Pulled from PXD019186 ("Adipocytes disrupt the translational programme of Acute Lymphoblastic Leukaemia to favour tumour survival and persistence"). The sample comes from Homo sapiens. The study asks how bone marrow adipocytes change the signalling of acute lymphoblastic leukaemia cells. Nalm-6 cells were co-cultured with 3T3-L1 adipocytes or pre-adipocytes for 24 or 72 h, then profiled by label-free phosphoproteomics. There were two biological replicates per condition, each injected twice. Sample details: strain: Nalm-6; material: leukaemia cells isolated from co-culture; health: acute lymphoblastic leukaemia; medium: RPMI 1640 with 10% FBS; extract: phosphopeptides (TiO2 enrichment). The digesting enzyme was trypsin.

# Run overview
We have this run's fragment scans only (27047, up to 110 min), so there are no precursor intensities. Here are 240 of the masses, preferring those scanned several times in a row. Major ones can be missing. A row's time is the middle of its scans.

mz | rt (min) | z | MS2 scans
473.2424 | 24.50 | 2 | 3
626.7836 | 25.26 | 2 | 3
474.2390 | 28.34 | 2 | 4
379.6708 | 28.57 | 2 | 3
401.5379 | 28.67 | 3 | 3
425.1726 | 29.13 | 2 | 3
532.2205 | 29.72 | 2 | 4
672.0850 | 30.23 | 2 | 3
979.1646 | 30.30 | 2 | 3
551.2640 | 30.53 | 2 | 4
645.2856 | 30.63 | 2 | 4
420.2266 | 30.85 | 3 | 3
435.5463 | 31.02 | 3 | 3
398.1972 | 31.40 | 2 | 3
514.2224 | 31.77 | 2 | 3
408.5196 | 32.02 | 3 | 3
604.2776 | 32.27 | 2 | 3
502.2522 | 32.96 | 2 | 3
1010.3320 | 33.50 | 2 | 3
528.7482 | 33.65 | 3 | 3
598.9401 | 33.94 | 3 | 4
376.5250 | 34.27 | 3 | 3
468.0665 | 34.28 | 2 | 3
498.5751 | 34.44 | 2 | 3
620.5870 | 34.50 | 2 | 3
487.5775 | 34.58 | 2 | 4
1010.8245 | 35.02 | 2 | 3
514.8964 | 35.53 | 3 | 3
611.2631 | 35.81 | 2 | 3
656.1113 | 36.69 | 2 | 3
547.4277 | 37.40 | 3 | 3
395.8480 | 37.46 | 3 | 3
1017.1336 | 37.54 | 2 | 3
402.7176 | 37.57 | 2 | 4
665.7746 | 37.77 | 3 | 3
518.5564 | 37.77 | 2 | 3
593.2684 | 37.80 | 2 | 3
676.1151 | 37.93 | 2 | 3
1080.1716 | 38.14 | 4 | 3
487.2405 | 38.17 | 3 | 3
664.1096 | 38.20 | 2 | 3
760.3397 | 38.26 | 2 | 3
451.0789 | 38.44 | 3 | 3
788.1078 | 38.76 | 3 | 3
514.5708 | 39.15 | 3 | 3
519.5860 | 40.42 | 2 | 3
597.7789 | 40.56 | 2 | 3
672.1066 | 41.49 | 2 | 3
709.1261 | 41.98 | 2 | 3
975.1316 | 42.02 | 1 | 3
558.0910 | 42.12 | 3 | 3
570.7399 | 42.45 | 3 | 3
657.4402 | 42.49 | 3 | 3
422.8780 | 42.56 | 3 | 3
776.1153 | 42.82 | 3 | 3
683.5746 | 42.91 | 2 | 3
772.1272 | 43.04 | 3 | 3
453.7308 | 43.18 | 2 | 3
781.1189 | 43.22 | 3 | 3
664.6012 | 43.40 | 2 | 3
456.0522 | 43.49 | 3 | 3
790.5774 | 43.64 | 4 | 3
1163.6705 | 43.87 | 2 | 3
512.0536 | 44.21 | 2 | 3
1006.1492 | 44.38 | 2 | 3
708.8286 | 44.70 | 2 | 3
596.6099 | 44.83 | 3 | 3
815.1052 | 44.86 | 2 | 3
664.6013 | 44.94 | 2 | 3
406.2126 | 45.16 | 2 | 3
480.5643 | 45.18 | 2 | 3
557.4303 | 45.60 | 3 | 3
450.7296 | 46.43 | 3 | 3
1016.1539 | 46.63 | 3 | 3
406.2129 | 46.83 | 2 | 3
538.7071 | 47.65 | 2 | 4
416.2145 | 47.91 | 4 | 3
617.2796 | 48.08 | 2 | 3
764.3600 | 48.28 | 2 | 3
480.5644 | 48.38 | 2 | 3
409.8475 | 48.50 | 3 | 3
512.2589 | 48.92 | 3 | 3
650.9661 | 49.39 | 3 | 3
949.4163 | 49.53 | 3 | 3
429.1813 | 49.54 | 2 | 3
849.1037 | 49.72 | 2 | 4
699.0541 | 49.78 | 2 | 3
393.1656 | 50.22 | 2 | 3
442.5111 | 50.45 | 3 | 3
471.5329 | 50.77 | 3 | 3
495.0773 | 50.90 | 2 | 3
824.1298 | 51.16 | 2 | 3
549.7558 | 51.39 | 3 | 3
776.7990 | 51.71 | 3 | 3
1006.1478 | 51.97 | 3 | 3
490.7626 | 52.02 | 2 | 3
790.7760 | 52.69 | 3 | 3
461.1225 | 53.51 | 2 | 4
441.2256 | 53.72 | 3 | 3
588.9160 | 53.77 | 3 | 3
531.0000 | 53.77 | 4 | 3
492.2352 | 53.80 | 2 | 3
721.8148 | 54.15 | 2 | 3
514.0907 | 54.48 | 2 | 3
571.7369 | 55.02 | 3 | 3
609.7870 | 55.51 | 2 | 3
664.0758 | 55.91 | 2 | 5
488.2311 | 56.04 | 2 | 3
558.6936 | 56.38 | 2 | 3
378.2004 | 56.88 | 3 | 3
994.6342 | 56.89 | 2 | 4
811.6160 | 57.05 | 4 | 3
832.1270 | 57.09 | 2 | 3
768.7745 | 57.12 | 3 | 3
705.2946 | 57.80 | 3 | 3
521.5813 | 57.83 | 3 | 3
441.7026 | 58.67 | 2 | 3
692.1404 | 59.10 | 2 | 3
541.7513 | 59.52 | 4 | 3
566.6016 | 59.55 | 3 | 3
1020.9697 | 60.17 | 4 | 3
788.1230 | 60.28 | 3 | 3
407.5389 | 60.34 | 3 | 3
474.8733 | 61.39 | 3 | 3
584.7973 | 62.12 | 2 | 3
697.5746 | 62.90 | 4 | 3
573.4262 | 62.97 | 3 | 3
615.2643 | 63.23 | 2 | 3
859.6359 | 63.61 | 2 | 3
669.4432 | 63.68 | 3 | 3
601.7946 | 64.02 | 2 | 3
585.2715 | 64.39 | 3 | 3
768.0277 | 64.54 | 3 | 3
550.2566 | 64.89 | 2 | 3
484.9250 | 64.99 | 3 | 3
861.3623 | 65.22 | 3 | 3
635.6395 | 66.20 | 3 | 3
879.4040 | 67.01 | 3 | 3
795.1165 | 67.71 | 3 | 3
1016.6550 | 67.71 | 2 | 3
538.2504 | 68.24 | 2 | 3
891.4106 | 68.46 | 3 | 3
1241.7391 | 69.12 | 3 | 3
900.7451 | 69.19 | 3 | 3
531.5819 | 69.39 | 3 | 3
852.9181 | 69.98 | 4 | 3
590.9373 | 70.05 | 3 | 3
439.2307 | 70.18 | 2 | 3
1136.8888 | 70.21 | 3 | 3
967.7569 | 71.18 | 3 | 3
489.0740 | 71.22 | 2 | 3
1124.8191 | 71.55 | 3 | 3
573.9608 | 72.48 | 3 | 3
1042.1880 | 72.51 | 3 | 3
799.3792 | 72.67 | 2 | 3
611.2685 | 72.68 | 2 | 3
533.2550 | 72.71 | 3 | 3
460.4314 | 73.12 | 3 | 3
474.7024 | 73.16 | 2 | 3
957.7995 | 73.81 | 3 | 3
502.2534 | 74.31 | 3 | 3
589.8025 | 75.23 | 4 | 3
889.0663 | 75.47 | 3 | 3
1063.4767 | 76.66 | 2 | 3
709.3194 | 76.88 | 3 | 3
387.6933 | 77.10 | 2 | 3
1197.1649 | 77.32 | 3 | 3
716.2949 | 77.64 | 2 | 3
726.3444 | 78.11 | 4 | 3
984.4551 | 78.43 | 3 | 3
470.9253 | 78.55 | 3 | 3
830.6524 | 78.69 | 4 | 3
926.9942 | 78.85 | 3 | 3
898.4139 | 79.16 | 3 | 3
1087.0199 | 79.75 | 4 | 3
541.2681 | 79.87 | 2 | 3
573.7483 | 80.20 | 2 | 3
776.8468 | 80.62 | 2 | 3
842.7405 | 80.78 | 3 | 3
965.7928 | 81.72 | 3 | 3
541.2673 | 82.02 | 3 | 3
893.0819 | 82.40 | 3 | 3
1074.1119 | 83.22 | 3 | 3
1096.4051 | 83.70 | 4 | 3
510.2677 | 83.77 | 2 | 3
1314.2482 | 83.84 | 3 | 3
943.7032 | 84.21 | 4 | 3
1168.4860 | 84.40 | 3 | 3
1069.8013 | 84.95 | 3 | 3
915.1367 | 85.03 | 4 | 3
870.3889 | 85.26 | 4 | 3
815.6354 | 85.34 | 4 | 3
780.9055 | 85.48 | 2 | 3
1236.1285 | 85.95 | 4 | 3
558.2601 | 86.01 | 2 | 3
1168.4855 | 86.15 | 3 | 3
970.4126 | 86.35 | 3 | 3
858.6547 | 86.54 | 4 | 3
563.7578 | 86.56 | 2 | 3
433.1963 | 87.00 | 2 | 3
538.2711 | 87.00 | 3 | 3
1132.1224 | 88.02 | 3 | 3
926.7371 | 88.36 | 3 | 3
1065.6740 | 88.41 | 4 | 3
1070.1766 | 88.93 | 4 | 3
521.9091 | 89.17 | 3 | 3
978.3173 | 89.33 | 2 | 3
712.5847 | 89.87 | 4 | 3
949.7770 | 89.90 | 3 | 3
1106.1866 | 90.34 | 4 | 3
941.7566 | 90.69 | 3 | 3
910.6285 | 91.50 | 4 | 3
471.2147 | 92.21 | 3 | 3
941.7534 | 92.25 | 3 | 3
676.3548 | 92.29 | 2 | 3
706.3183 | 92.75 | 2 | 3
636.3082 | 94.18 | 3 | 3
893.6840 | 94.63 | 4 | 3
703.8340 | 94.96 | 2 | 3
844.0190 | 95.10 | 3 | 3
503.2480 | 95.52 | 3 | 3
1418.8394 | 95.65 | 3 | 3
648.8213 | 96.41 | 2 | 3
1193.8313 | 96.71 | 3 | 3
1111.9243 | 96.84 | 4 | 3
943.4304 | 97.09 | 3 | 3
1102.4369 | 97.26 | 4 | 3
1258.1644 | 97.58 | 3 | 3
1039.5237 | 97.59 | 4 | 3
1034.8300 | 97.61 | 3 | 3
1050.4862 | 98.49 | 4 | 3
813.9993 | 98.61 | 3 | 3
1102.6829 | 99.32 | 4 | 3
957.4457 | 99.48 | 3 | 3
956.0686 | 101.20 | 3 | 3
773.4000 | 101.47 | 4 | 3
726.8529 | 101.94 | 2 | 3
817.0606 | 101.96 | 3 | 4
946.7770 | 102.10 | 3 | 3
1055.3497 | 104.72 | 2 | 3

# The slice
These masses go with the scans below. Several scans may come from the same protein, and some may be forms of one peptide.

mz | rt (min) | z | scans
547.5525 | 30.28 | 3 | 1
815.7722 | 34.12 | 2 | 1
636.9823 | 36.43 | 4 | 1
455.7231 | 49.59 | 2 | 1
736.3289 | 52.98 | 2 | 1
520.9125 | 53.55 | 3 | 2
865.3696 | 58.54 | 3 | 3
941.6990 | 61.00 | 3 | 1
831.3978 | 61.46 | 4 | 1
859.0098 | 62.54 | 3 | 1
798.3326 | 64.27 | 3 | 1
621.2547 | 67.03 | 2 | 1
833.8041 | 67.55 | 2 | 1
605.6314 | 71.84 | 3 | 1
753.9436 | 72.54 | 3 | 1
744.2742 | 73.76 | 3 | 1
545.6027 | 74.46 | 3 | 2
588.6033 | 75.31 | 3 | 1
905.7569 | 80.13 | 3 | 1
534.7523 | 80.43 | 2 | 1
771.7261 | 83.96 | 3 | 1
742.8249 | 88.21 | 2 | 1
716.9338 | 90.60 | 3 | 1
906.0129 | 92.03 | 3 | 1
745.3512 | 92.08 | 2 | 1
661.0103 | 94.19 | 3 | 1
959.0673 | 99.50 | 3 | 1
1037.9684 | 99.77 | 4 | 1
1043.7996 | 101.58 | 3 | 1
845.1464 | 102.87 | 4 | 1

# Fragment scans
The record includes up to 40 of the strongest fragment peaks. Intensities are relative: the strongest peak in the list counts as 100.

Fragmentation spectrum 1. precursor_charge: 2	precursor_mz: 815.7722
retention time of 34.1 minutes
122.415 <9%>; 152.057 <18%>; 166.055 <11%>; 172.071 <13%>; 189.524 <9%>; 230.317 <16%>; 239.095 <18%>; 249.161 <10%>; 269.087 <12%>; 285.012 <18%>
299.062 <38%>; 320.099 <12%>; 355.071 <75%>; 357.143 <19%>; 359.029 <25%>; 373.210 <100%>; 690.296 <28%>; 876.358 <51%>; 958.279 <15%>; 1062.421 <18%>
Peak identities: y3 +PEK = 373.210; y6 +SDD = 690.296; y8 +GE = 876.358; y10 +GE = 1062.421; b2 +GN = 172.071; b3-H2O = 269.087
Best candidate: GNDS[Phospho]DGEGESDDPEK
Probability: 0.90
From: Vacuolar protein sorting-associated protein 4B (VPS4B, O75351)

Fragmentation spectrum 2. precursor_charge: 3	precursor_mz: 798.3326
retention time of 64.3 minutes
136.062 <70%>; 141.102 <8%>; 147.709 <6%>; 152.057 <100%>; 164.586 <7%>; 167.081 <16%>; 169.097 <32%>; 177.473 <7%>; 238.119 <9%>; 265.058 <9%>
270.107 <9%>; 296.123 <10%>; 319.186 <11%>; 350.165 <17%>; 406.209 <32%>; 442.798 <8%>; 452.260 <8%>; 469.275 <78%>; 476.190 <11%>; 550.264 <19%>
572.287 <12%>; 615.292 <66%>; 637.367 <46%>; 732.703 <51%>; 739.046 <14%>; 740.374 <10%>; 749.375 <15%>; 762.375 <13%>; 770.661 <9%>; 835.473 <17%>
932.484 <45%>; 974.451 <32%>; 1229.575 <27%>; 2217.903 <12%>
Peak identities: y4 = 469.275; y6 +PA = 637.367; y6^2+ = 319.186; y8 +PT = 835.473; y10^2+ +PS[Phospho] = 550.264; b3-H2O = 270.107
Best candidate: ESAAPAS[Phospho]PAPS[Phospho]PAPS[Phospho]PTPAPPQK
Probability: 0.30
Other candidates: ES[Phospho]AAPASPAPS[Phospho]PAPS[Phospho]PTPAPPQK, 0.15; ES[Phospho]AAPAS[Phospho]PAPSPAPS[Phospho]PTPAPPQK, 0.10
The fragments leave the site open.
From: MAP7 domain-containing protein 1 (MAP7D1, Q3KQU3), if the peptide is right

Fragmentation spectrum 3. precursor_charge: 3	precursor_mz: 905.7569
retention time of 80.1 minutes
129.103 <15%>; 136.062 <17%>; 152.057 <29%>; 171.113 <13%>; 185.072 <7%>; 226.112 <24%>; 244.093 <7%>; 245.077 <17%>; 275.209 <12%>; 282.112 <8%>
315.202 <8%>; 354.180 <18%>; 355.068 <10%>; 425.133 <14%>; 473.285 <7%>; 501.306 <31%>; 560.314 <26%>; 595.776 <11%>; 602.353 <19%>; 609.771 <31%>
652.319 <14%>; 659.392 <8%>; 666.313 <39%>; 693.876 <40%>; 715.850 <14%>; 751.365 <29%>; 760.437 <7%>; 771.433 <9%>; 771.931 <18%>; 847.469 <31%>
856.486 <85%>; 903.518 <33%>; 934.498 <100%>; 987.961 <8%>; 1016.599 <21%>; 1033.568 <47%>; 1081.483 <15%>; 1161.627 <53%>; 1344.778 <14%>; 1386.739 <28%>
Peak identities: y4 = 473.285; y5 +S = 560.314; y6 +V = 659.392; y7 +T = 760.437; y8 +S = 847.469; y9 +S = 934.498; y10 +V = 1033.568; y12 +GA = 1161.627; y14 +PQ = 1386.739; y14^2+ = 693.876; b3-H3PO4 = 244.093; internal PQGA = 354.180
Best candidate: S[Phospho]SSLSAANTSQTNPQGAVSSTVSGLQR
Probability: 0.25
Other candidates: SSSLS[Phospho]AANTSQTNPQGAVSSTVSGLQR, 0.20; SSS[Phospho]LSAANTSQTNPQGAVSSTVSGLQR, 0.20; SS[Phospho]SLSAANTSQTNPQGAVSSTVSGLQR, 0.15
The fragments leave the site open.
From: Rho guanine nucleotide exchange factor 6 (ARHGEF6, Q15052), if the peptide is right

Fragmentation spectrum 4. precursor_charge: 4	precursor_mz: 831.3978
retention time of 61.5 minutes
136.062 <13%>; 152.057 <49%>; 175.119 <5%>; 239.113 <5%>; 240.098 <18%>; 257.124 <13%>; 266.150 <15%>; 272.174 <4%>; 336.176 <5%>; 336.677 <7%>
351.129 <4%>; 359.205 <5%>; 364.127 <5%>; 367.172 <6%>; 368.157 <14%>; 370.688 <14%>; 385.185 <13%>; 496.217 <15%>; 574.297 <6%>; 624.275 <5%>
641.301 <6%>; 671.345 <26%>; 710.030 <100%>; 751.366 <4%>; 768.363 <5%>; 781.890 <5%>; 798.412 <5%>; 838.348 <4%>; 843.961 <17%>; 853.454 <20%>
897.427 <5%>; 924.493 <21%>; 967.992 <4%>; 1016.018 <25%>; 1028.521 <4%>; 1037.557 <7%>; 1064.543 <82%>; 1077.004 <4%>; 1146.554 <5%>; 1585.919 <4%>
Peak identities: y1 +R = 175.119; y2 +P = 272.174; y3 +S = 359.205; y5 +SQ = 574.297; y6 +P = 671.345; y6^2+ = 336.176; y7 +S[Phospho] = 838.348; b2 +QQ = 257.124; b3 +Q = 385.185; b5 +QQ = 641.301; b7 +QQ = 897.427; y7-H3PO4^2+ = 370.688; y8-H3PO4 = 853.454; y9-H3PO4 = 924.493; y19-NH3^2+ = 1077.004; b2-H2O = 239.113; b2-NH3 = 240.098; b3-H2O = 367.172; b3-NH3 = 368.157; b4-NH3 = 496.217; b5-NH3 = 624.275
Best candidate: QQQQQQQQQQQQQQHSAVLALS[Phospho]PSQSPR
Probability: 0.90
From: Histone-lysine N-methyltransferase 2D (KMT2D, O14686)

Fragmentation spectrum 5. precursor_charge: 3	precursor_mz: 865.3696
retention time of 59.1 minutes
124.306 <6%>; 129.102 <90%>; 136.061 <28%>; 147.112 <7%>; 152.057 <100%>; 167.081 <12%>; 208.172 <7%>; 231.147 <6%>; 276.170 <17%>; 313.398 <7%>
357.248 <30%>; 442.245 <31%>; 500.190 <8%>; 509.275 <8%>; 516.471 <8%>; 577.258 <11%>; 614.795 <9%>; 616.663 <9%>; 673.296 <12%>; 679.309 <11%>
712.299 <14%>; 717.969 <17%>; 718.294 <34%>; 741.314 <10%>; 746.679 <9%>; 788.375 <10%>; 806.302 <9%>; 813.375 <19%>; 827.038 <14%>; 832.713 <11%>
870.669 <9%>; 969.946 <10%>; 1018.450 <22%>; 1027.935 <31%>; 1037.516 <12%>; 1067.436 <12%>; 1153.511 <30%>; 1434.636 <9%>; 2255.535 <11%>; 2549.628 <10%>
Peak identities: y1 +K = 147.112; y3 +PI = 357.248; y7 = 813.375; y10 +PQD = 1153.511; y10^2+ = 577.258; y19^2+ = 1067.436; b2 +KF = 276.170; y1-H2O = 129.102; y14-NH3^2+ = 806.302; y19-H3PO4^2+ = 1018.450; b4-H2O = 442.245; b13-NH3^2+ = 712.299
Best candidate: KFPSPPHSSNGHS[Phospho]PQDTSTS[Phospho]PIK isolated at M+1
Probability: 0.35
Other candidates: KFPSPPHS[Phospho]SNGHSPQDTSTS[Phospho]PIK isolated at M+1, 0.10; KFPSPPHS[Phospho]SN[Deamidated]GHSPQDT[Phospho]STSPIK, 0.10; KFPSPPHSS[Phospho]NGHSPQDTSTS[Phospho]PIK isolated at M+1, 0.05
From: MYND-type zinc finger-containing chromatin reader ZMYND8 (ZMYND8, Q9ULU4), if the peptide is right

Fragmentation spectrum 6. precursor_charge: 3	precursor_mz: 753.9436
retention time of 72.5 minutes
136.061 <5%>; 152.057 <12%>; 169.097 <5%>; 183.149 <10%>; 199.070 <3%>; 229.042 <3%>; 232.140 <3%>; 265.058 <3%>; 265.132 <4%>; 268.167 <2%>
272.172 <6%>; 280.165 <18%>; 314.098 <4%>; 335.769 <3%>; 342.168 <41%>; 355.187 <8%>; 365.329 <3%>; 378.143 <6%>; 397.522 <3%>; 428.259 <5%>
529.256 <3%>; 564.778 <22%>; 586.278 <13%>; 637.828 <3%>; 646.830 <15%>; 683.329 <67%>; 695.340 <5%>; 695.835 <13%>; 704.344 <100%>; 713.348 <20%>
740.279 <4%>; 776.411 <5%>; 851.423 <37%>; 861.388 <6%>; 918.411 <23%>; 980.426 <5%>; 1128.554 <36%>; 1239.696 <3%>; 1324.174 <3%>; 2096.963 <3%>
Peak identities: y2 +PR = 272.172; y4 +PC[Carbamidomethyl] = 529.256; y4^2+ = 265.132; y5 +G = 586.278; y6 +P = 683.329; y6^2+ = 342.168; y8 +PA = 851.423; b2-H3PO4 = 199.070; b3-H3PO4 = 314.098
Best candidate: S[Phospho]EDEDSLEEAGS[Phospho]PAPGPC[Carbamidomethyl]PR
Probability: 0.70
Other candidates: SEDEDS[Phospho]LEEAGS[Phospho]PAPGPC[Carbamidomethyl]PR, 0.15
The fragments leave the site open.
From: Kelch domain-containing protein 4 (KLHDC4, Q8TBB5)

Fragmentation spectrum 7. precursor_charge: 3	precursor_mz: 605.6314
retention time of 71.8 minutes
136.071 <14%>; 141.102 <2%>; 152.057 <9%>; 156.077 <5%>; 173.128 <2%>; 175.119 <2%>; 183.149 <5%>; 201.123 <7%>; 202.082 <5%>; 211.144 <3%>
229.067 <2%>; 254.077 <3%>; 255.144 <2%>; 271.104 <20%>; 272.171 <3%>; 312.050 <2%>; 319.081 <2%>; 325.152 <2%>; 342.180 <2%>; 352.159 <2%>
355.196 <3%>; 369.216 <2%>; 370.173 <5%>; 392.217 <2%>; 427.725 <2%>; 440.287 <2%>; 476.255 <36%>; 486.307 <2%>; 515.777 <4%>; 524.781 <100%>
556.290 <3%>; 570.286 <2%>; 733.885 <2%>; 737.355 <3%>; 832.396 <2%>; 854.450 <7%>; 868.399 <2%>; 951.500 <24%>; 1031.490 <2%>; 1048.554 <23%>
Peak identities: y1 +R = 175.119; y2 +P = 272.171; y4 +TL = 486.307; y8 = 854.450; y8^2+ = 427.725; y9 +P = 951.500; y9^2+ = 476.255; y10 +P = 1048.554; y10^2+ = 524.781; b2 +SN = 202.082; y2-NH3 = 255.144; y10-H2O^2+ = 515.777; b3-H3PO4 = 271.104; b4-H3PO4 = 370.173; b6-H3PO4 = 570.286; internal SL-CO = 173.128; internal LP-CO = 183.149; internal SL = 201.123; internal LP = 211.144
Best candidate: SNS[Phospho]VSLVPPGSSHTLPR
Probability: 0.75
Other candidates: SNSVS[Phospho]LVPPGSSHTLPR, 0.20
The fragments leave the site open.
From: Rapamycin-insensitive companion of mTOR (RICTOR, Q6R327)

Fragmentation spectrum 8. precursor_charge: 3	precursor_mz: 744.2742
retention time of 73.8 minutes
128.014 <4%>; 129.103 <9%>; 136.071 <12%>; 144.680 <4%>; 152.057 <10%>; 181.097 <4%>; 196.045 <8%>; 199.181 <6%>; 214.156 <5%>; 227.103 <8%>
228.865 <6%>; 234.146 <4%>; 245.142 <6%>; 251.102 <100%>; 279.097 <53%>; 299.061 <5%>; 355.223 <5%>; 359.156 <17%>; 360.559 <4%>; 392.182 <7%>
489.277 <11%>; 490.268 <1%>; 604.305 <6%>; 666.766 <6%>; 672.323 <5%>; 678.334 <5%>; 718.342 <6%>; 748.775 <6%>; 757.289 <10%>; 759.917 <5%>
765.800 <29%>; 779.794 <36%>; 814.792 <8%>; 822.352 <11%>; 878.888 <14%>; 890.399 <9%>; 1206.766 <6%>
Peak identities: y4 = 489.277; y4^2+ = 245.142; y5 +D = 604.305; y6 +N = 718.342; y8 +GD = 890.399; b2 +DY = 279.097; b3 +L = 392.182; y1-H2O = 129.103; y12-H3PO4^2+ = 666.766; y14-H3PO4^2+ = 814.792; a2 = 251.102
Best candidate: DYLLS[Phospho]ES[Phospho]EDEGDNDGERK
Probability: 0.90
From: U3 small nucleolar RNA-associated protein 14 homolog A (UTP14A, Q9BVJ6)

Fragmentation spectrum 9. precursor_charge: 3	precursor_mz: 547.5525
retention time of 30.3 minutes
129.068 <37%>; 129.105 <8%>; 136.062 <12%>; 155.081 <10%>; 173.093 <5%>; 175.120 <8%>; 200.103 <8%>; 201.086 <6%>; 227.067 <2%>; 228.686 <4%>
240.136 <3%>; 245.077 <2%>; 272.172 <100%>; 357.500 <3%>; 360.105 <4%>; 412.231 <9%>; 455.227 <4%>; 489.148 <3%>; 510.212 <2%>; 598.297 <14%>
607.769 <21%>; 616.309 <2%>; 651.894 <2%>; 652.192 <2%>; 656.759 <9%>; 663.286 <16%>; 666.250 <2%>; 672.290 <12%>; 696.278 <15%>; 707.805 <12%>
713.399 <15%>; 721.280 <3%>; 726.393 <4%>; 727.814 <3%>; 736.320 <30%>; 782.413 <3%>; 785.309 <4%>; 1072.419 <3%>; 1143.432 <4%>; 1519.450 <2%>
Peak identities: y1 +R = 175.120; y2 +P = 272.172; y4 +GT[Phospho] = 510.212; y6 +GE = 696.278; y11^2+ = 656.759; y12^2+ +E = 721.280; y14^2+ +GA = 785.309; b2 +AG = 129.068; b3 +A = 200.103; y4-H3PO4 = 412.231; y6-H3PO4 = 598.297; y7-H3PO4 = 726.393; y11-H3PO4^2+ = 607.769; y12-H3PO4^2+ = 672.290; y13-H3PO4^2+ = 707.805; y14-H3PO4^2+ = 736.320; internal AE-CO = 173.093; internal AE = 201.086; internal ED-H2O = 227.067; internal ED = 245.077; internal EDD = 360.105; internal EDDE = 489.148
Best candidate: AGAEDDEEKGEGT[Phospho]PR
Probability: 0.99
From: Zinc finger CCCH domain-containing protein 18 (ZC3H18, Q86VM9)

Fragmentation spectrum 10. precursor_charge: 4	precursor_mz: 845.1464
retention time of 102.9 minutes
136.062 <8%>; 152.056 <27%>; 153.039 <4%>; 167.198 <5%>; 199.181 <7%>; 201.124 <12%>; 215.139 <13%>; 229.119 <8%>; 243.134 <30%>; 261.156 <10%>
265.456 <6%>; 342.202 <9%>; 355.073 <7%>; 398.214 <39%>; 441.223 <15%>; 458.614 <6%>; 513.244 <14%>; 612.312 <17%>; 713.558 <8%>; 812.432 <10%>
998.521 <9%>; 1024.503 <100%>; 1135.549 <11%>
Peak identities: y2 +NK = 261.156; y3 +H = 398.214; y4 +D = 513.244; y5 +V = 612.312; y7 +SL = 812.432; y9 +PD = 1024.503; b2 +IE = 243.134; y10-NH3 = 1135.549; b10-H3PO4 = 998.521; a2 = 215.139; internal TV = 201.124; internal ID = 229.119; internal IID = 342.202
Best candidate: IETS[Phospho]IGQSTVIIDLTEDSNEQPDSLVDHNK
Probability: 0.20
Other candidates: IETSIGQS[Phospho]TVIIDLTEDSNEQPDSLVDHNK, 0.20; IETSIGQSTVIIDLTEDS[Phospho]NEQPDSLVDHNK, 0.15; IETSIGQST[Phospho]VIIDLTEDSNEQPDSLVDHNK, 0.10
The fragments leave the site open.
From: Chromatin assembly factor 1 subunit A (CHAF1A, Q13111), if the peptide is right

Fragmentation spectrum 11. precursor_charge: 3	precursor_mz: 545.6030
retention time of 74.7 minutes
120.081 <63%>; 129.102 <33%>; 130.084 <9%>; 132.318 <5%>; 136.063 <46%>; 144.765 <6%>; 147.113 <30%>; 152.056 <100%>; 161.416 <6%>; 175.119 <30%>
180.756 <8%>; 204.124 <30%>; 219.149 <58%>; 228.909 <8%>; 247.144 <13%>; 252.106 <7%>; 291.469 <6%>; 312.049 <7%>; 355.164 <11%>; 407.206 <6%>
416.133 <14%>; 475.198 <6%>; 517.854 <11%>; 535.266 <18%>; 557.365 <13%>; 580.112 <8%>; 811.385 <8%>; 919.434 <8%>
Peak identities: no assignments
Best candidate: no reliable match

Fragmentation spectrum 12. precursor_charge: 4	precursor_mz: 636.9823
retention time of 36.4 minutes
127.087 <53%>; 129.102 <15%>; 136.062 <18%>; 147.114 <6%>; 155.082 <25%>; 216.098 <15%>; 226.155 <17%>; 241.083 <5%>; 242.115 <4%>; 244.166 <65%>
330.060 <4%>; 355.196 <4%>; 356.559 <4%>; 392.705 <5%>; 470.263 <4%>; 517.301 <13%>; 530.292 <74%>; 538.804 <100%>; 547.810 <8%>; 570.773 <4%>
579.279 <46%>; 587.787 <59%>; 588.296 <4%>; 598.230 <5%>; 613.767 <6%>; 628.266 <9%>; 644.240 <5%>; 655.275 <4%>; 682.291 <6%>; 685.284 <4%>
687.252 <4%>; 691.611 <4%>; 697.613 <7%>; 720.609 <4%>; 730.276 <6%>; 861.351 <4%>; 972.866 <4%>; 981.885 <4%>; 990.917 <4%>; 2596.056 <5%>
Peak identities: y1 +K = 147.114; y2 +P = 244.166; b2 +GP = 155.082; b3 +S = 242.115; b6 +QEE = 628.266; y1-H2O = 129.102; y2-H2O = 226.155; y3-H2O = 355.196; y7-H3PO4^2+ = 392.705; a2 = 127.087
Best candidate: GPSQEEEDNHS[Phospho]DEEDRAS[Phospho]EPK
Probability: 0.85
From: Zinc finger CCCH domain-containing protein 18 (ZC3H18, Q86VM9)

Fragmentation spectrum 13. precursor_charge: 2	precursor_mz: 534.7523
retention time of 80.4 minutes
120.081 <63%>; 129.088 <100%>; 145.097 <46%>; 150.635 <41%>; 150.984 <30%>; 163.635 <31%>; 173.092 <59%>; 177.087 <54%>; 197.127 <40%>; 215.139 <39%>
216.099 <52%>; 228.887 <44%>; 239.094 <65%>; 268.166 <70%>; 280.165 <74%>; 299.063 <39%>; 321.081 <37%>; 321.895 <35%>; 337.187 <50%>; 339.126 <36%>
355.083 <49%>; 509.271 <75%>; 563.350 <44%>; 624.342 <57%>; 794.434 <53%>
Peak identities: y2 +AS = 177.087; b2 +AT = 173.092; y3-H2O = 216.099; b3-H2O = 268.166; b7-H3PO4 = 624.342; b9-H3PO4 = 794.434; a2 = 145.097
Best candidate: ATLTAS[Phospho]PLGAS
Probability: 0.85
From: Chromatin assembly factor 1 subunit A (CHAF1A, Q13111)

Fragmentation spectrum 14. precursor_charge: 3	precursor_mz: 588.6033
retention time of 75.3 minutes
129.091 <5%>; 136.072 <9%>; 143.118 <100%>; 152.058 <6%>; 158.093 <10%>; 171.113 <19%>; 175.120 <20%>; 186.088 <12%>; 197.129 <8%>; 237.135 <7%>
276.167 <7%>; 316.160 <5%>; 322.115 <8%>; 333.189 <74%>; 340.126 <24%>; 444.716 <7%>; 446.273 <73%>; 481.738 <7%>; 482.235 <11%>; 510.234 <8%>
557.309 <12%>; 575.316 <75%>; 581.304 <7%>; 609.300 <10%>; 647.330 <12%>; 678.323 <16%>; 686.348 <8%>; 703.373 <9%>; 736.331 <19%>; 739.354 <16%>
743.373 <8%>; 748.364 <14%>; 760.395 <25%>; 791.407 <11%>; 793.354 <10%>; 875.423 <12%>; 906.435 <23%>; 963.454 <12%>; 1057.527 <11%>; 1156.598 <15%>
Peak identities: y1 +R = 175.120; y2 +T = 276.167; y3 +G = 333.189; y4 +L = 446.273; y5 +E = 575.316; y6 +Q = 703.373; y7 +G = 760.395; y8 +D = 875.423; b2 +GL = 171.113; b5 +SDH = 510.234; b6 +V = 609.300; y1-NH3 = 158.093; y3-NH3 = 316.160; y5-H2O = 557.309; y6-NH3 = 686.348; y7-NH3 = 743.373; y10-H3PO4 = 1057.527; y11-H3PO4 = 1156.598; y12-H3PO4^2+ = 647.330; y14-H3PO4^2+ = 748.364; b7-H3PO4 = 678.323; b8-H3PO4 = 791.407; b9-H3PO4 = 906.435; b10-H3PO4 = 963.454; b10-H3PO4^2+ = 482.235; a2 = 143.118; a6 = 581.304; internal GQ = 186.088; internal HV = 237.135; internal SDH-H2O = 322.115; internal SDH = 340.126
Best candidate: GLSDHVS[Phospho]LDGQELGTR
Probability: 0.99
From: SH3 domain-binding protein 5-like (SH3BP5L, Q7L8J4)

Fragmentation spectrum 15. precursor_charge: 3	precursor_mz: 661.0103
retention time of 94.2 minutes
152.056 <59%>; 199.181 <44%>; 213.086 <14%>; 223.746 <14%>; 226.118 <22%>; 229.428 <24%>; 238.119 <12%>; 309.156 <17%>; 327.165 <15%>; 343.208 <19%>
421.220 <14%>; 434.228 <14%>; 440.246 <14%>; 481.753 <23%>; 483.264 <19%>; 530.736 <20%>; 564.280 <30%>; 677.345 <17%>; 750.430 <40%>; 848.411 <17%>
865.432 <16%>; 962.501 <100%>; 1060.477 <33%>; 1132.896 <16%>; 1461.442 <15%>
Peak identities: no assignments
Best candidate: no confident match

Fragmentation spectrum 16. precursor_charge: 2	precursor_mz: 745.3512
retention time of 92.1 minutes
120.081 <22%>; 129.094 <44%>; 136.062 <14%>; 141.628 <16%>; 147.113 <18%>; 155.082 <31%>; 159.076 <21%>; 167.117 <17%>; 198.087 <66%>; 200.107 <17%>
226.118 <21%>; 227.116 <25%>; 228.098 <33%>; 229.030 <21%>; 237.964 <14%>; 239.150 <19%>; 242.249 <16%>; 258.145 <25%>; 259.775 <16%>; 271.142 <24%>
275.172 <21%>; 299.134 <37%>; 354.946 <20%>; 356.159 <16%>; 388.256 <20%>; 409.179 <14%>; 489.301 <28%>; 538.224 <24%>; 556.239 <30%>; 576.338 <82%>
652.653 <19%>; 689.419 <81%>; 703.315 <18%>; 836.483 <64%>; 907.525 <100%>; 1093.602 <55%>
Peak identities: y1 +K = 147.113; y2 +Q = 275.172; y3 +I = 388.256; y4 +T = 489.301; y5 +S = 576.338; y6 +L = 689.419; y7 +F = 836.483; y8 +A = 907.525; y10 +GE = 1093.602; b2 +TG = 159.076; y2-NH3 = 258.145; b3-H3PO4 = 228.098; b4-H3PO4 = 299.134; b5-H3PO4 = 356.159; b7-H3PO4 = 556.239; b8-H3PO4 = 703.315; immonium F = 120.081
Best candidate: TGS[Phospho]AGEAFLSTIQK
Probability: 0.95
Other candidates: T[Phospho]GSAGEAFLSTIQK, 0.05
The fragments leave the site open.
From: Isoform 2 of AP-4 complex accessory subunit Tepsin (TEPSIN, Q96N21-2)

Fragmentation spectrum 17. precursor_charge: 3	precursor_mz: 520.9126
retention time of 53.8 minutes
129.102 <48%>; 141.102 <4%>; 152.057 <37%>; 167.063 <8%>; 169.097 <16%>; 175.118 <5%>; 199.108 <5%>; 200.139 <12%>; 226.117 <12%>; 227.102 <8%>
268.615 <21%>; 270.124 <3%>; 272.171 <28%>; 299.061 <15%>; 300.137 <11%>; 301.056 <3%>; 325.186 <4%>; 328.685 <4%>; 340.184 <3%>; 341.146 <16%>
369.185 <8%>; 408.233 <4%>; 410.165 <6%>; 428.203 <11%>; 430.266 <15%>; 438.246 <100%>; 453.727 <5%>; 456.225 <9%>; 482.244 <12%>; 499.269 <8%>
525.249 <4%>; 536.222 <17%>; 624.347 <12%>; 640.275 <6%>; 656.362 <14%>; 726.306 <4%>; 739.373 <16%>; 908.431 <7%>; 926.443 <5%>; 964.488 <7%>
Peak identities: y1 +R = 175.118; y2 +P = 272.171; y4 +PS[Phospho] = 536.222; y4^2+ = 268.615; b2 +AK = 200.139; b5 +PAM = 499.269; b9 = 926.443; y4-H3PO4 = 438.246; y6-H3PO4 = 624.347; y7-H3PO4 = 739.373; y9-H3PO4 = 964.488; b5-NH3 = 482.244; b9-H2O = 908.431; internal PA-CO = 141.102; internal PA = 169.097; internal PQ = 226.117; internal PAM = 300.137; internal PQD = 341.146; internal PAMPQ = 525.249; internal PAMPQD = 640.275
Best candidate: AKPAMPQDSVPS[Phospho]PR
Probability: 0.99
From: ATP-citrate synthase (ACLY, P53396)

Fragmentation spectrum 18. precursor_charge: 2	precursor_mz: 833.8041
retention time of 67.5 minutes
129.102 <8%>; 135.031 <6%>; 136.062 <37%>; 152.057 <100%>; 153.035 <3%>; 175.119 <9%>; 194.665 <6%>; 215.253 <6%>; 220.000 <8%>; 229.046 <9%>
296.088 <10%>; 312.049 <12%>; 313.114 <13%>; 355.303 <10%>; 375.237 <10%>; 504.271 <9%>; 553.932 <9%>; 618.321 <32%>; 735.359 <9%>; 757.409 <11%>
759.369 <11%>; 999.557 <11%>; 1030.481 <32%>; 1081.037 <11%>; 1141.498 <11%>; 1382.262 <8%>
Peak identities: y1 +R = 175.119; y3 +LS = 375.237; y4 +E = 504.271; y5 +N = 618.321; y9-H3PO4 = 1030.481; b3-H3PO4 = 313.114
Best candidate: S[Phospho]QDQDS[Phospho]EVNELSR
Probability: 0.99
From: Zinc finger CCCH domain-containing protein 18 (ZC3H18, Q86VM9)

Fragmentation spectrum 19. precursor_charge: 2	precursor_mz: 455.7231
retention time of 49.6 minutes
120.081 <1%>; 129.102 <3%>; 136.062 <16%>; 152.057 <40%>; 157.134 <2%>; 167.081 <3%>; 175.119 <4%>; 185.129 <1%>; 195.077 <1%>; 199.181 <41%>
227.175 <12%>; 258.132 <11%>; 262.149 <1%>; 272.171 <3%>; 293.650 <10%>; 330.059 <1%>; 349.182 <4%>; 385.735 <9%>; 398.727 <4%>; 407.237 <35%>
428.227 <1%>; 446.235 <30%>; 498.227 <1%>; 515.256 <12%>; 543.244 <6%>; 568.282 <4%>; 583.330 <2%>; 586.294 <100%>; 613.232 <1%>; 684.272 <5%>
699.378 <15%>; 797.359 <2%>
Peak identities: y1 +R = 175.119; y2 +S = 262.149; y3 +S = 349.182; y4 +P = 446.235; y5 +S[Phospho] = 613.232; y6 +A = 684.272; y7 +L = 797.359; b2 +LL = 227.175; y4-H2O = 428.227; y5-H3PO4 = 515.256; y5-H3PO4^2+ = 258.132; y6-H3PO4 = 586.294; y6-H3PO4^2+ = 293.650; y7-H3PO4 = 699.378; a2 = 199.181; internal LA-CO = 157.134; internal LA = 185.129
Best candidate: LLAS[Phospho]PSSR
Probability: 0.99
From: Condensin complex subunit 2 (NCAPH, Q15003)

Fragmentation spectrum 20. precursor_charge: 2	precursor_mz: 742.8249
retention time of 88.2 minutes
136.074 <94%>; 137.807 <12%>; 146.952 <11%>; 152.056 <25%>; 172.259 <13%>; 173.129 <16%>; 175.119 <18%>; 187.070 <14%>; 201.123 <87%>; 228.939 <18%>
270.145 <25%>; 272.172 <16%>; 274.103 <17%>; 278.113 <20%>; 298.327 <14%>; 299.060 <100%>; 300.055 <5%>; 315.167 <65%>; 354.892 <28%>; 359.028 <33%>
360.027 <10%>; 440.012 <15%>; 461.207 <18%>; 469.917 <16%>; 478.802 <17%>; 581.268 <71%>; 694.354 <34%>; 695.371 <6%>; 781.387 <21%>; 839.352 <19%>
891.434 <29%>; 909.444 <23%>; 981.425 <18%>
Peak identities: b2 +DA = 187.070; b3 +S = 274.103; b6 +LHG = 581.268; b7 +L = 694.354; b8 +S = 781.387; b9 +Q = 909.444; y2-H3PO4 = 201.123; y3-H3PO4 = 315.167; b9-H2O = 891.434; internal YN = 278.113; immonium Y = 136.074
Best candidate: DASLHGLSQYNS[Phospho]L
Probability: 0.95
From: Isoform 4 of Microtubule cross-linking factor 1 (MTCL1, Q9Y4B5-4)

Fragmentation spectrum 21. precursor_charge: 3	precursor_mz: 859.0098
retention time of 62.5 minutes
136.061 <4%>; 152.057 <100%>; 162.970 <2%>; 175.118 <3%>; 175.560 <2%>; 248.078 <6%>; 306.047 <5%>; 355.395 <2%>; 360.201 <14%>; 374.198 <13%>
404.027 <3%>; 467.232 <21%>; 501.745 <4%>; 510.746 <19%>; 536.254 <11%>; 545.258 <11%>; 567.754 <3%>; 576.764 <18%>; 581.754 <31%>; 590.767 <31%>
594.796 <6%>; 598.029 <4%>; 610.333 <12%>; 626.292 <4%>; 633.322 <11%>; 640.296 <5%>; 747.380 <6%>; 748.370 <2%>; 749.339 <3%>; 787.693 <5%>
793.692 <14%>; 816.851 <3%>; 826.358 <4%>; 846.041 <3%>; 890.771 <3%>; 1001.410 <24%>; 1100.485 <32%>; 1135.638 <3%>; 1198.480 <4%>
Peak identities: y1 +R = 175.118; y5 = 633.322; b5 = 610.333; b6 +H = 747.380; b6^2+ = 374.198; b8^2+ +AD = 467.232; b9^2+ +S = 510.746; b10^2+ +C[Carbamidomethyl] = 590.767; b11^2+ +V = 640.296; y10-H3PO4 = 1198.480; b9-H2O^2+ = 501.745; b10-H2O^2+ = 581.754; p-H3PO4^3+ = 826.358
Best candidate: RLPQDHADSC[Carbamidomethyl]VVS[Phospho]S[Phospho]DDEELSR
Probability: 0.75
Other candidates: RLPQDHADSC[Carbamidomethyl]VVSS[Phospho]DDEELS[Phospho]R, 0.05; RLPQDHADSC[Carbamidomethyl]VVS[Phospho]SDDEELS[Phospho]R, 0.05
The fragments leave the site open.
From: E3 ubiquitin-protein ligase RNF4 (RNF4, P78317)

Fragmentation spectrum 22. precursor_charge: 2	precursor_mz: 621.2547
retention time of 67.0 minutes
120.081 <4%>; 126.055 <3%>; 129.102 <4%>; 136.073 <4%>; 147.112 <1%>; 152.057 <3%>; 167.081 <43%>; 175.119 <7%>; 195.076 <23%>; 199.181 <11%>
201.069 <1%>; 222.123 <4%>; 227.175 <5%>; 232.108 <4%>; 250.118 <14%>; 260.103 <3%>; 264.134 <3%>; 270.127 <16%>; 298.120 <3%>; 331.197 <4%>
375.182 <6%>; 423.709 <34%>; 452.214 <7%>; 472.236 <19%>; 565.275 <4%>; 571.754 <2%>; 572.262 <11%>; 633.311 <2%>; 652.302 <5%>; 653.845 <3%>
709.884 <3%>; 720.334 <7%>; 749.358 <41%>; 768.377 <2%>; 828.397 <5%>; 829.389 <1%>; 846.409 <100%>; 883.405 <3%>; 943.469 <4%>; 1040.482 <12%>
Peak identities: y1 +R = 175.119; y5 = 565.275; y6 +S = 652.302; y7 +P = 749.358; y7^2+ = 375.182; y8 +P = 846.409; y8^2+ = 423.709; y9 +P = 943.469; y9^2+ = 472.236; y8-H2O = 828.397; y8-NH3 = 829.389; b2-H3PO4 = 201.069; b3-H3PO4 = 298.120; p-H3PO4^2+ = 572.262; immonium F = 120.081
Best candidate: MS[Phospho]PPPSGFGER
Probability: 0.99
From: Isoform 2 of Ribonucleoprotein PTB-binding 1 (RAVER1, Q8IY67-2)

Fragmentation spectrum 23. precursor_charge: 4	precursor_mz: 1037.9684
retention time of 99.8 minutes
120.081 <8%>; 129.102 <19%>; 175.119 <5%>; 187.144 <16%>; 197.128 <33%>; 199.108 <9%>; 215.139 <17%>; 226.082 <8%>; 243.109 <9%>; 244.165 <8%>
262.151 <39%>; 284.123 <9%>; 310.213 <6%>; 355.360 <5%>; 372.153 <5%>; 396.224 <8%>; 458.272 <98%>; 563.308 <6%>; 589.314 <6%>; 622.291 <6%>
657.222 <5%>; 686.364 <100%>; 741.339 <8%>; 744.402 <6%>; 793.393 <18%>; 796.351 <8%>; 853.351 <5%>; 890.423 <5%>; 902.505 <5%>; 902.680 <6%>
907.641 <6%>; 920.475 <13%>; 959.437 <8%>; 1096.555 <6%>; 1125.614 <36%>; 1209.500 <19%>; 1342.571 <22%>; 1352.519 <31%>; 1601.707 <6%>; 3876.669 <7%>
Peak identities: y1 +R = 175.119; y2 +S = 262.151; y4 +PV = 458.272; y5 +M = 589.314; y6 +P = 686.364; b2 +QN = 243.109; b3 +E = 372.153; y12-H3PO4 = 1342.571; b2-NH3 = 226.082; internal PV = 197.128; internal EPG = 284.123; internal PGLQ = 396.224; immonium F = 120.081
Best candidate: QNEPGLQTEDVQKPPLQMDNSVFLDDDS[Phospho]NQPMPVSR
Probability: 0.55
From: UPF0688 protein C1orf174 (C1orf174, Q8IYL3), if the peptide is right

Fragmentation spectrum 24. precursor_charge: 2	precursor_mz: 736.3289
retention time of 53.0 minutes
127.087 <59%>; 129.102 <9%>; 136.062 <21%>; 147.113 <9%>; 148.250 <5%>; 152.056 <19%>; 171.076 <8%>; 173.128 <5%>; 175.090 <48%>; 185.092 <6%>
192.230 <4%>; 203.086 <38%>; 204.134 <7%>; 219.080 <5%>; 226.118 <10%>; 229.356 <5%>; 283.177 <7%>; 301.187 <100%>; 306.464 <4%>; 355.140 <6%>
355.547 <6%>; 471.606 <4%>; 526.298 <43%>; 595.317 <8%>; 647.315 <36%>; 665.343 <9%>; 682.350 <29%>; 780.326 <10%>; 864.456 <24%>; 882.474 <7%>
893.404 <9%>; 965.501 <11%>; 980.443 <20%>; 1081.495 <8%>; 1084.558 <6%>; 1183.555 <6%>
Peak identities: y1 +K = 147.113; y2 +G = 204.134; y3 +P = 301.187; y5 +PQ = 526.298; y7 +SS[Phospho] = 780.326; y8 +I = 893.404; y9 +S = 980.443; y10 +T = 1081.495; b2 +AM = 203.086; y1-H2O = 129.102; y3-H2O = 283.177; y6-H3PO4 = 595.317; y7-H3PO4 = 682.350; y9-H3PO4 = 882.474; y11-H3PO4 = 1084.558; a2 = 175.090; internal MS = 219.080; internal PQ = 226.118
Best candidate: AMSTTSISS[Phospho]PQPGK
Probability: 0.90
Other candidates: AMSTTSIS[Phospho]SPQPGK, 0.10
The fragments leave the site open.
From: Drebrin-like protein (DBNL, Q9UJU6)

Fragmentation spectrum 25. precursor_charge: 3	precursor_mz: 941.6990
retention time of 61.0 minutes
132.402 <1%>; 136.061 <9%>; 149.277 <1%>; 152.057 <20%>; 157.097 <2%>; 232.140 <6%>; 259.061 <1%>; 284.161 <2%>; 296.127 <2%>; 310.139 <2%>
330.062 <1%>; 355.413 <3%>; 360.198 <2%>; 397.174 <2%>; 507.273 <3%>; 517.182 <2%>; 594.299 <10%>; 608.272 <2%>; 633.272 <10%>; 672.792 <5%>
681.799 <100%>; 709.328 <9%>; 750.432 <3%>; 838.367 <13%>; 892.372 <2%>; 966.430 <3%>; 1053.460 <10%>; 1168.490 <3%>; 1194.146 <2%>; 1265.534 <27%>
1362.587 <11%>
Peak identities: y2 +GR = 232.140; y3 +Q = 360.198; y4 +F = 507.273; y5 +S = 594.299; y6 +D = 709.328; y7 +E = 838.367; y8 +Q = 966.430; y9 +S = 1053.460; y10 +D = 1168.490; y11 +P = 1265.534; y11^2+ = 633.272; y12 +P = 1362.587; y12^2+ = 681.799; b10 = 892.372; y12-H2O^2+ = 672.792; b6-H2O = 517.182; internal PPD = 310.139; internal PPDS = 397.174
Best candidate: GTSDSSSGNVSEGES[Phospho]PPDSQEDSFQGR
Probability: 0.35
Other candidates: GTSDSSSGNVS[Phospho]EGESPPDSQEDSFQGR, 0.30; GTS[Phospho]DSSSGNVSEGESPPDSQEDSFQGR, 0.05; GTSDS[Phospho]SSGNVSEGESPPDSQEDSFQGR, 0.05
The fragments leave the site open.
From: PHD finger protein 10 (PHF10, Q8WUB8), if the peptide is right

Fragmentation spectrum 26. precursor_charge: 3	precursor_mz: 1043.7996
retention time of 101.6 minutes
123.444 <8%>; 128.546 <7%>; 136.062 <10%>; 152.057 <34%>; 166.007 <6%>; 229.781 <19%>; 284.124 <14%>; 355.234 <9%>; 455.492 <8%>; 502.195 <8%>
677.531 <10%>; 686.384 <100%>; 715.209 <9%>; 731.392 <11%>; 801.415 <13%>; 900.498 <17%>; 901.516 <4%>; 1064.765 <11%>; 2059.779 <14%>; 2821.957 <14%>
Peak identities: y6 = 686.384; y7 +D = 801.415; b3 +DPA = 284.124; b5 +MS = 502.195
Best candidate: DPAMSSVTLT[Phospho]PPTS[Phospho]PEEVQTVDPQSVQK isolated at M+1
Probability: 0.15
Other candidates: DPAMSSVTLTPPTS[Phospho]PEEVQT[Phospho]VDPQSVQK isolated at M+1, 0.10; DPAMSSVTLT[Phospho]PPTSPEEVQT[Phospho]VDPQSVQK isolated at M+1, 0.05; DPAMSS[Phospho]VTLTPPTS[Phospho]PEEVQTVDPQSVQK isolated at M+1, 0.05
The fragments leave the site open.
From: Mediator of RNA polymerase II transcription subunit 13 (MED13, Q9UHV7), if the peptide is right

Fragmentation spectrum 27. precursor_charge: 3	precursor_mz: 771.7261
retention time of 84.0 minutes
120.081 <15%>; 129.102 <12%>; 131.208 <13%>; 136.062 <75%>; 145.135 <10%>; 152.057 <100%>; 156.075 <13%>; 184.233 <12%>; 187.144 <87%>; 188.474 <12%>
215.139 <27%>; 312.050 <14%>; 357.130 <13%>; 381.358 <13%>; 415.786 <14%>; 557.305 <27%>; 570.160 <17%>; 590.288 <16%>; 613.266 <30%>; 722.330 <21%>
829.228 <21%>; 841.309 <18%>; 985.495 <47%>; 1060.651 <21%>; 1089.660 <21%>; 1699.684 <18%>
Peak identities: y5 = 557.305; y10^2+ = 613.266; y17^2+ = 985.495; b2 +TL = 215.139; a2 = 187.144; internal PNDY[Phospho] = 570.160
Best candidate: TLEPVRPPVVPNDY[Phospho]VPSPTR
Probability: 0.60
From: Abl interactor 2 (ABI2, Q9NYB9), if the peptide is right

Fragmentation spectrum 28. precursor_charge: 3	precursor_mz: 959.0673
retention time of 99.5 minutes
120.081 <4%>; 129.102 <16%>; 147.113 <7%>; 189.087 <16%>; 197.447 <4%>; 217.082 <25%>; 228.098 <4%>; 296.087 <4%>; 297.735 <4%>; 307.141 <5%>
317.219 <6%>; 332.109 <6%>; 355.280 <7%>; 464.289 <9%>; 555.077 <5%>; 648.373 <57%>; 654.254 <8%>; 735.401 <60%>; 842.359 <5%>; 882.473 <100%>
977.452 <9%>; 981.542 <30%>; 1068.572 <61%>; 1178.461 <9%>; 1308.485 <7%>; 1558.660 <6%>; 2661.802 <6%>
Peak identities: y1 +K = 147.113; y3 +GL = 317.219; y4 +F = 464.289; y6 +PS = 648.373; y7 +S = 735.401; y8 +F = 882.473; y9 +V = 981.542; y10 +S = 1068.572; b2 +SE = 217.082; b3 +D = 332.109; y1-H2O = 129.102; b11-H3PO4 = 1178.461; b12-H3PO4^2+ = 654.254; a2 = 189.087; immonium F = 120.081
Best candidate: SEDDS[Phospho]AKFDSNEEDSASVFSPSFGLK
Probability: 0.55
Other candidates: SEDDSAKFDS[Phospho]NEEDSASVFSPSFGLK, 0.45
The fragments leave the site open.
From: DNA topoisomerase 2-beta (TOP2B, Q02880)

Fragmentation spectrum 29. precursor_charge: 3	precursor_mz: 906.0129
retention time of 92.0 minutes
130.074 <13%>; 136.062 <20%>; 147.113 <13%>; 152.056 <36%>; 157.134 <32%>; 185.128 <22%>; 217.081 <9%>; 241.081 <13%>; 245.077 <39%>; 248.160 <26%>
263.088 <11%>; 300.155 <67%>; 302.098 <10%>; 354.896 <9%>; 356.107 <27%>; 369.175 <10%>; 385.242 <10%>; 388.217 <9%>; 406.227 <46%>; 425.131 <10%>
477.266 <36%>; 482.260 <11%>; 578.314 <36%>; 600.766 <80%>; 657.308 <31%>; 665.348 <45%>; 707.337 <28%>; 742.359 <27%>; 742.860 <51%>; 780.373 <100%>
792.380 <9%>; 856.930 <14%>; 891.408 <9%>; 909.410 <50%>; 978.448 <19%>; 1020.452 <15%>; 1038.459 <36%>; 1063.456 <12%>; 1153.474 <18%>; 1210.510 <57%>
Peak identities: y1 +K = 147.113; y2 +T = 248.160; y4 +GT = 406.227; y5 +A = 477.266; y6 +T = 578.314; y7 +S = 665.348; y8 +D = 780.373; y9 +E = 909.410; y10 +E = 1038.459; y12 +GD = 1210.510; b2 +AL = 185.128; b3 +D = 300.155; y4-H2O = 388.217; y9-H2O = 891.408; y10-H2O = 1020.452; b5-H3PO4 = 482.260; a2 = 157.134; internal ED-CO = 217.081; internal ED = 245.077; internal DEG = 302.098
Best candidate: ALDIS[Phospho]LS[Phospho]SGEEDEGDEEDSTAGTTK
Probability: 0.40
Other candidates: ALDIS[Phospho]LSS[Phospho]GEEDEGDEEDSTAGTTK, 0.30; ALDISLS[Phospho]S[Phospho]GEEDEGDEEDSTAGTTK, 0.30
The fragments leave the site open.
From: pre-rRNA 2'-O-ribose RNA methyltransferase FTSJ3 (FTSJ3, Q8IY81)

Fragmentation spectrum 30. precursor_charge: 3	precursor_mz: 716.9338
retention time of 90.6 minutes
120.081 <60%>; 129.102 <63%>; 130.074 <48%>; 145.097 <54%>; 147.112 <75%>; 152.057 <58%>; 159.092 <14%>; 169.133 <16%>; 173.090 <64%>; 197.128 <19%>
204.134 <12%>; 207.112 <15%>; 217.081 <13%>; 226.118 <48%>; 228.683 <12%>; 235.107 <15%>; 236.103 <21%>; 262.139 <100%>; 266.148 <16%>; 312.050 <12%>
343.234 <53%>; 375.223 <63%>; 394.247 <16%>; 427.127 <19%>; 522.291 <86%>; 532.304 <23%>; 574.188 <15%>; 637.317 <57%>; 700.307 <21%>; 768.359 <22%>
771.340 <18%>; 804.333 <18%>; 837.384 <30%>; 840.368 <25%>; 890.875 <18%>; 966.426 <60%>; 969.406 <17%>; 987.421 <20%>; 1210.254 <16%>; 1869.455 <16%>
Peak identities: y1 +K = 147.112; y2 +D = 262.139; y3 +L = 375.223; y4 +F = 522.291; y5 +D = 637.317; y6 +M = 768.359; b2 +AT = 173.090; y1-H2O = 129.102; y7-H3PO4 = 837.384; y8-H3PO4 = 966.426; b7-H3PO4 = 700.307; b8-H3PO4 = 771.340; b10-H3PO4 = 987.421; a2 = 145.097; internal SE = 217.081; immonium F = 120.081
Best candidate: ATSSHFS[Phospho]ASEES[Phospho]MDFLDK
Probability: 0.40
Other candidates: ATSS[Phospho]HFSASEES[Phospho]MDFLDK, 0.25; ATS[Phospho]SHFSASEES[Phospho]MDFLDK, 0.20; ATSSHFSAS[Phospho]EES[Phospho]MDFLDK, 0.10
The fragments leave the site open.
From: MYND-type zinc finger-containing chromatin reader ZMYND8 (ZMYND8, Q9ULU4)

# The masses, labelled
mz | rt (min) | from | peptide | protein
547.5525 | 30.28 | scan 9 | AGAEDDEEKGEGT[Phospho]PR | ZC3H18
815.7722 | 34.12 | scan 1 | GNDS[Phospho]DGEGESDDPEK | VPS4B
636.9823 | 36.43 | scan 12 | GPSQEEEDNHS[Phospho]DEEDRAS[Phospho]EPK | ZC3H18
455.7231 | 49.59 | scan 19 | LLAS[Phospho]PSSR | NCAPH
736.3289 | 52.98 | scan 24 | AMSTTSISS[Phospho]PQPGK (site uncertain) | DBNL
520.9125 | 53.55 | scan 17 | AKPAMPQDSVPS[Phospho]PR | ACLY
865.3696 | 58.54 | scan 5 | KFPSPPHSSNGHS[Phospho]PQDTSTS[Phospho]PIK isolated at M+1 (only a guess) | ZMYND8, if the peptide is right
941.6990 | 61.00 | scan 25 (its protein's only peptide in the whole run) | GTSDSSSGNVSEGES[Phospho]PPDSQEDSFQGR (only a guess) | PHF10, if the peptide is right (rests on one peptide)
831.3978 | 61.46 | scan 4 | QQQQQQQQQQQQQQHSAVLALS[Phospho]PSQSPR | KMT2D
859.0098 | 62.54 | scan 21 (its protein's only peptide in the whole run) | RLPQDHADSC[Carbamidomethyl]VVS[Phospho]S[Phospho]DDEELSR (site uncertain) | RNF4 (rests on one peptide)
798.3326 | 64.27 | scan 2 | ESAAPAS[Phospho]PAPS[Phospho]PAPS[Phospho]PTPAPPQK (only a guess) | MAP7D1, if the peptide is right
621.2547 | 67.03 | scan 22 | MS[Phospho]PPPSGFGER | RAVER1
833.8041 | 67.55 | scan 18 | S[Phospho]QDQDS[Phospho]EVNELSR | ZC3H18
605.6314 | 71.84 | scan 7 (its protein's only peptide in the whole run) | SNS[Phospho]VSLVPPGSSHTLPR (site uncertain) | RICTOR (rests on one peptide)
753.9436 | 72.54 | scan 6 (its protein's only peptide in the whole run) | S[Phospho]EDEDSLEEAGS[Phospho]PAPGPC[Carbamidomethyl]PR (site uncertain) | KLHDC4 (rests on one peptide)
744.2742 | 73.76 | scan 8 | DYLLS[Phospho]ES[Phospho]EDEGDNDGERK | UTP14A
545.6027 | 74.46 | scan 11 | unknown | -
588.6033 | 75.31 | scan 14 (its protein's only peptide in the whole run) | GLSDHVS[Phospho]LDGQELGTR | SH3BP5L (rests on one peptide)
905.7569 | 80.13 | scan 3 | S[Phospho]SSLSAANTSQTNPQGAVSSTVSGLQR (only a guess) | ARHGEF6, if the peptide is right
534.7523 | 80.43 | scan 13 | ATLTAS[Phospho]PLGAS | CHAF1A
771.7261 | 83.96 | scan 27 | TLEPVRPPVVPNDY[Phospho]VPSPTR (uncertain) | ABI2, if the peptide is right
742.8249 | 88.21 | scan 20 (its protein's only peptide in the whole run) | DASLHGLSQYNS[Phospho]L | MTCL1 (rests on one peptide)
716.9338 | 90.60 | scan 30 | ATSSHFS[Phospho]ASEES[Phospho]MDFLDK (site uncertain) | ZMYND8
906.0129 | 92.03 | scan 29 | ALDIS[Phospho]LS[Phospho]SGEEDEGDEEDSTAGTTK (site uncertain) | FTSJ3
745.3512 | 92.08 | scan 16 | TGS[Phospho]AGEAFLSTIQK (site uncertain) | TEPSIN
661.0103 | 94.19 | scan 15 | unknown | -
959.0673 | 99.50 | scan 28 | SEDDS[Phospho]AKFDSNEEDSASVFSPSFGLK (site uncertain) | TOP2B
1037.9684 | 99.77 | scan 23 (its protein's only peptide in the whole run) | QNEPGLQTEDVQKPPLQMDNSVFLDDDS[Phospho]NQPMPVSR (uncertain) | C1orf174, if the peptide is right (rests on one peptide)
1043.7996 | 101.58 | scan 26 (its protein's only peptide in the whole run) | DPAMSSVTLT[Phospho]PPTS[Phospho]PEEVQTVDPQSVQK isolated at M+1 (only a guess) | MED13, if the peptide is right (rests on one peptide)
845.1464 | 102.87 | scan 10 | IETS[Phospho]IGQSTVIIDLTEDSNEQPDSLVDHNK (only a guess) | CHAF1A, if the peptide is right

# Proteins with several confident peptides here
- Scans 9, 12 and 18: 3 peptides of Zinc finger CCCH domain-containing protein 18 (ZC3H18, Q86VM9). These scans cover residues 57-90 and 150-164 of its 953 residues.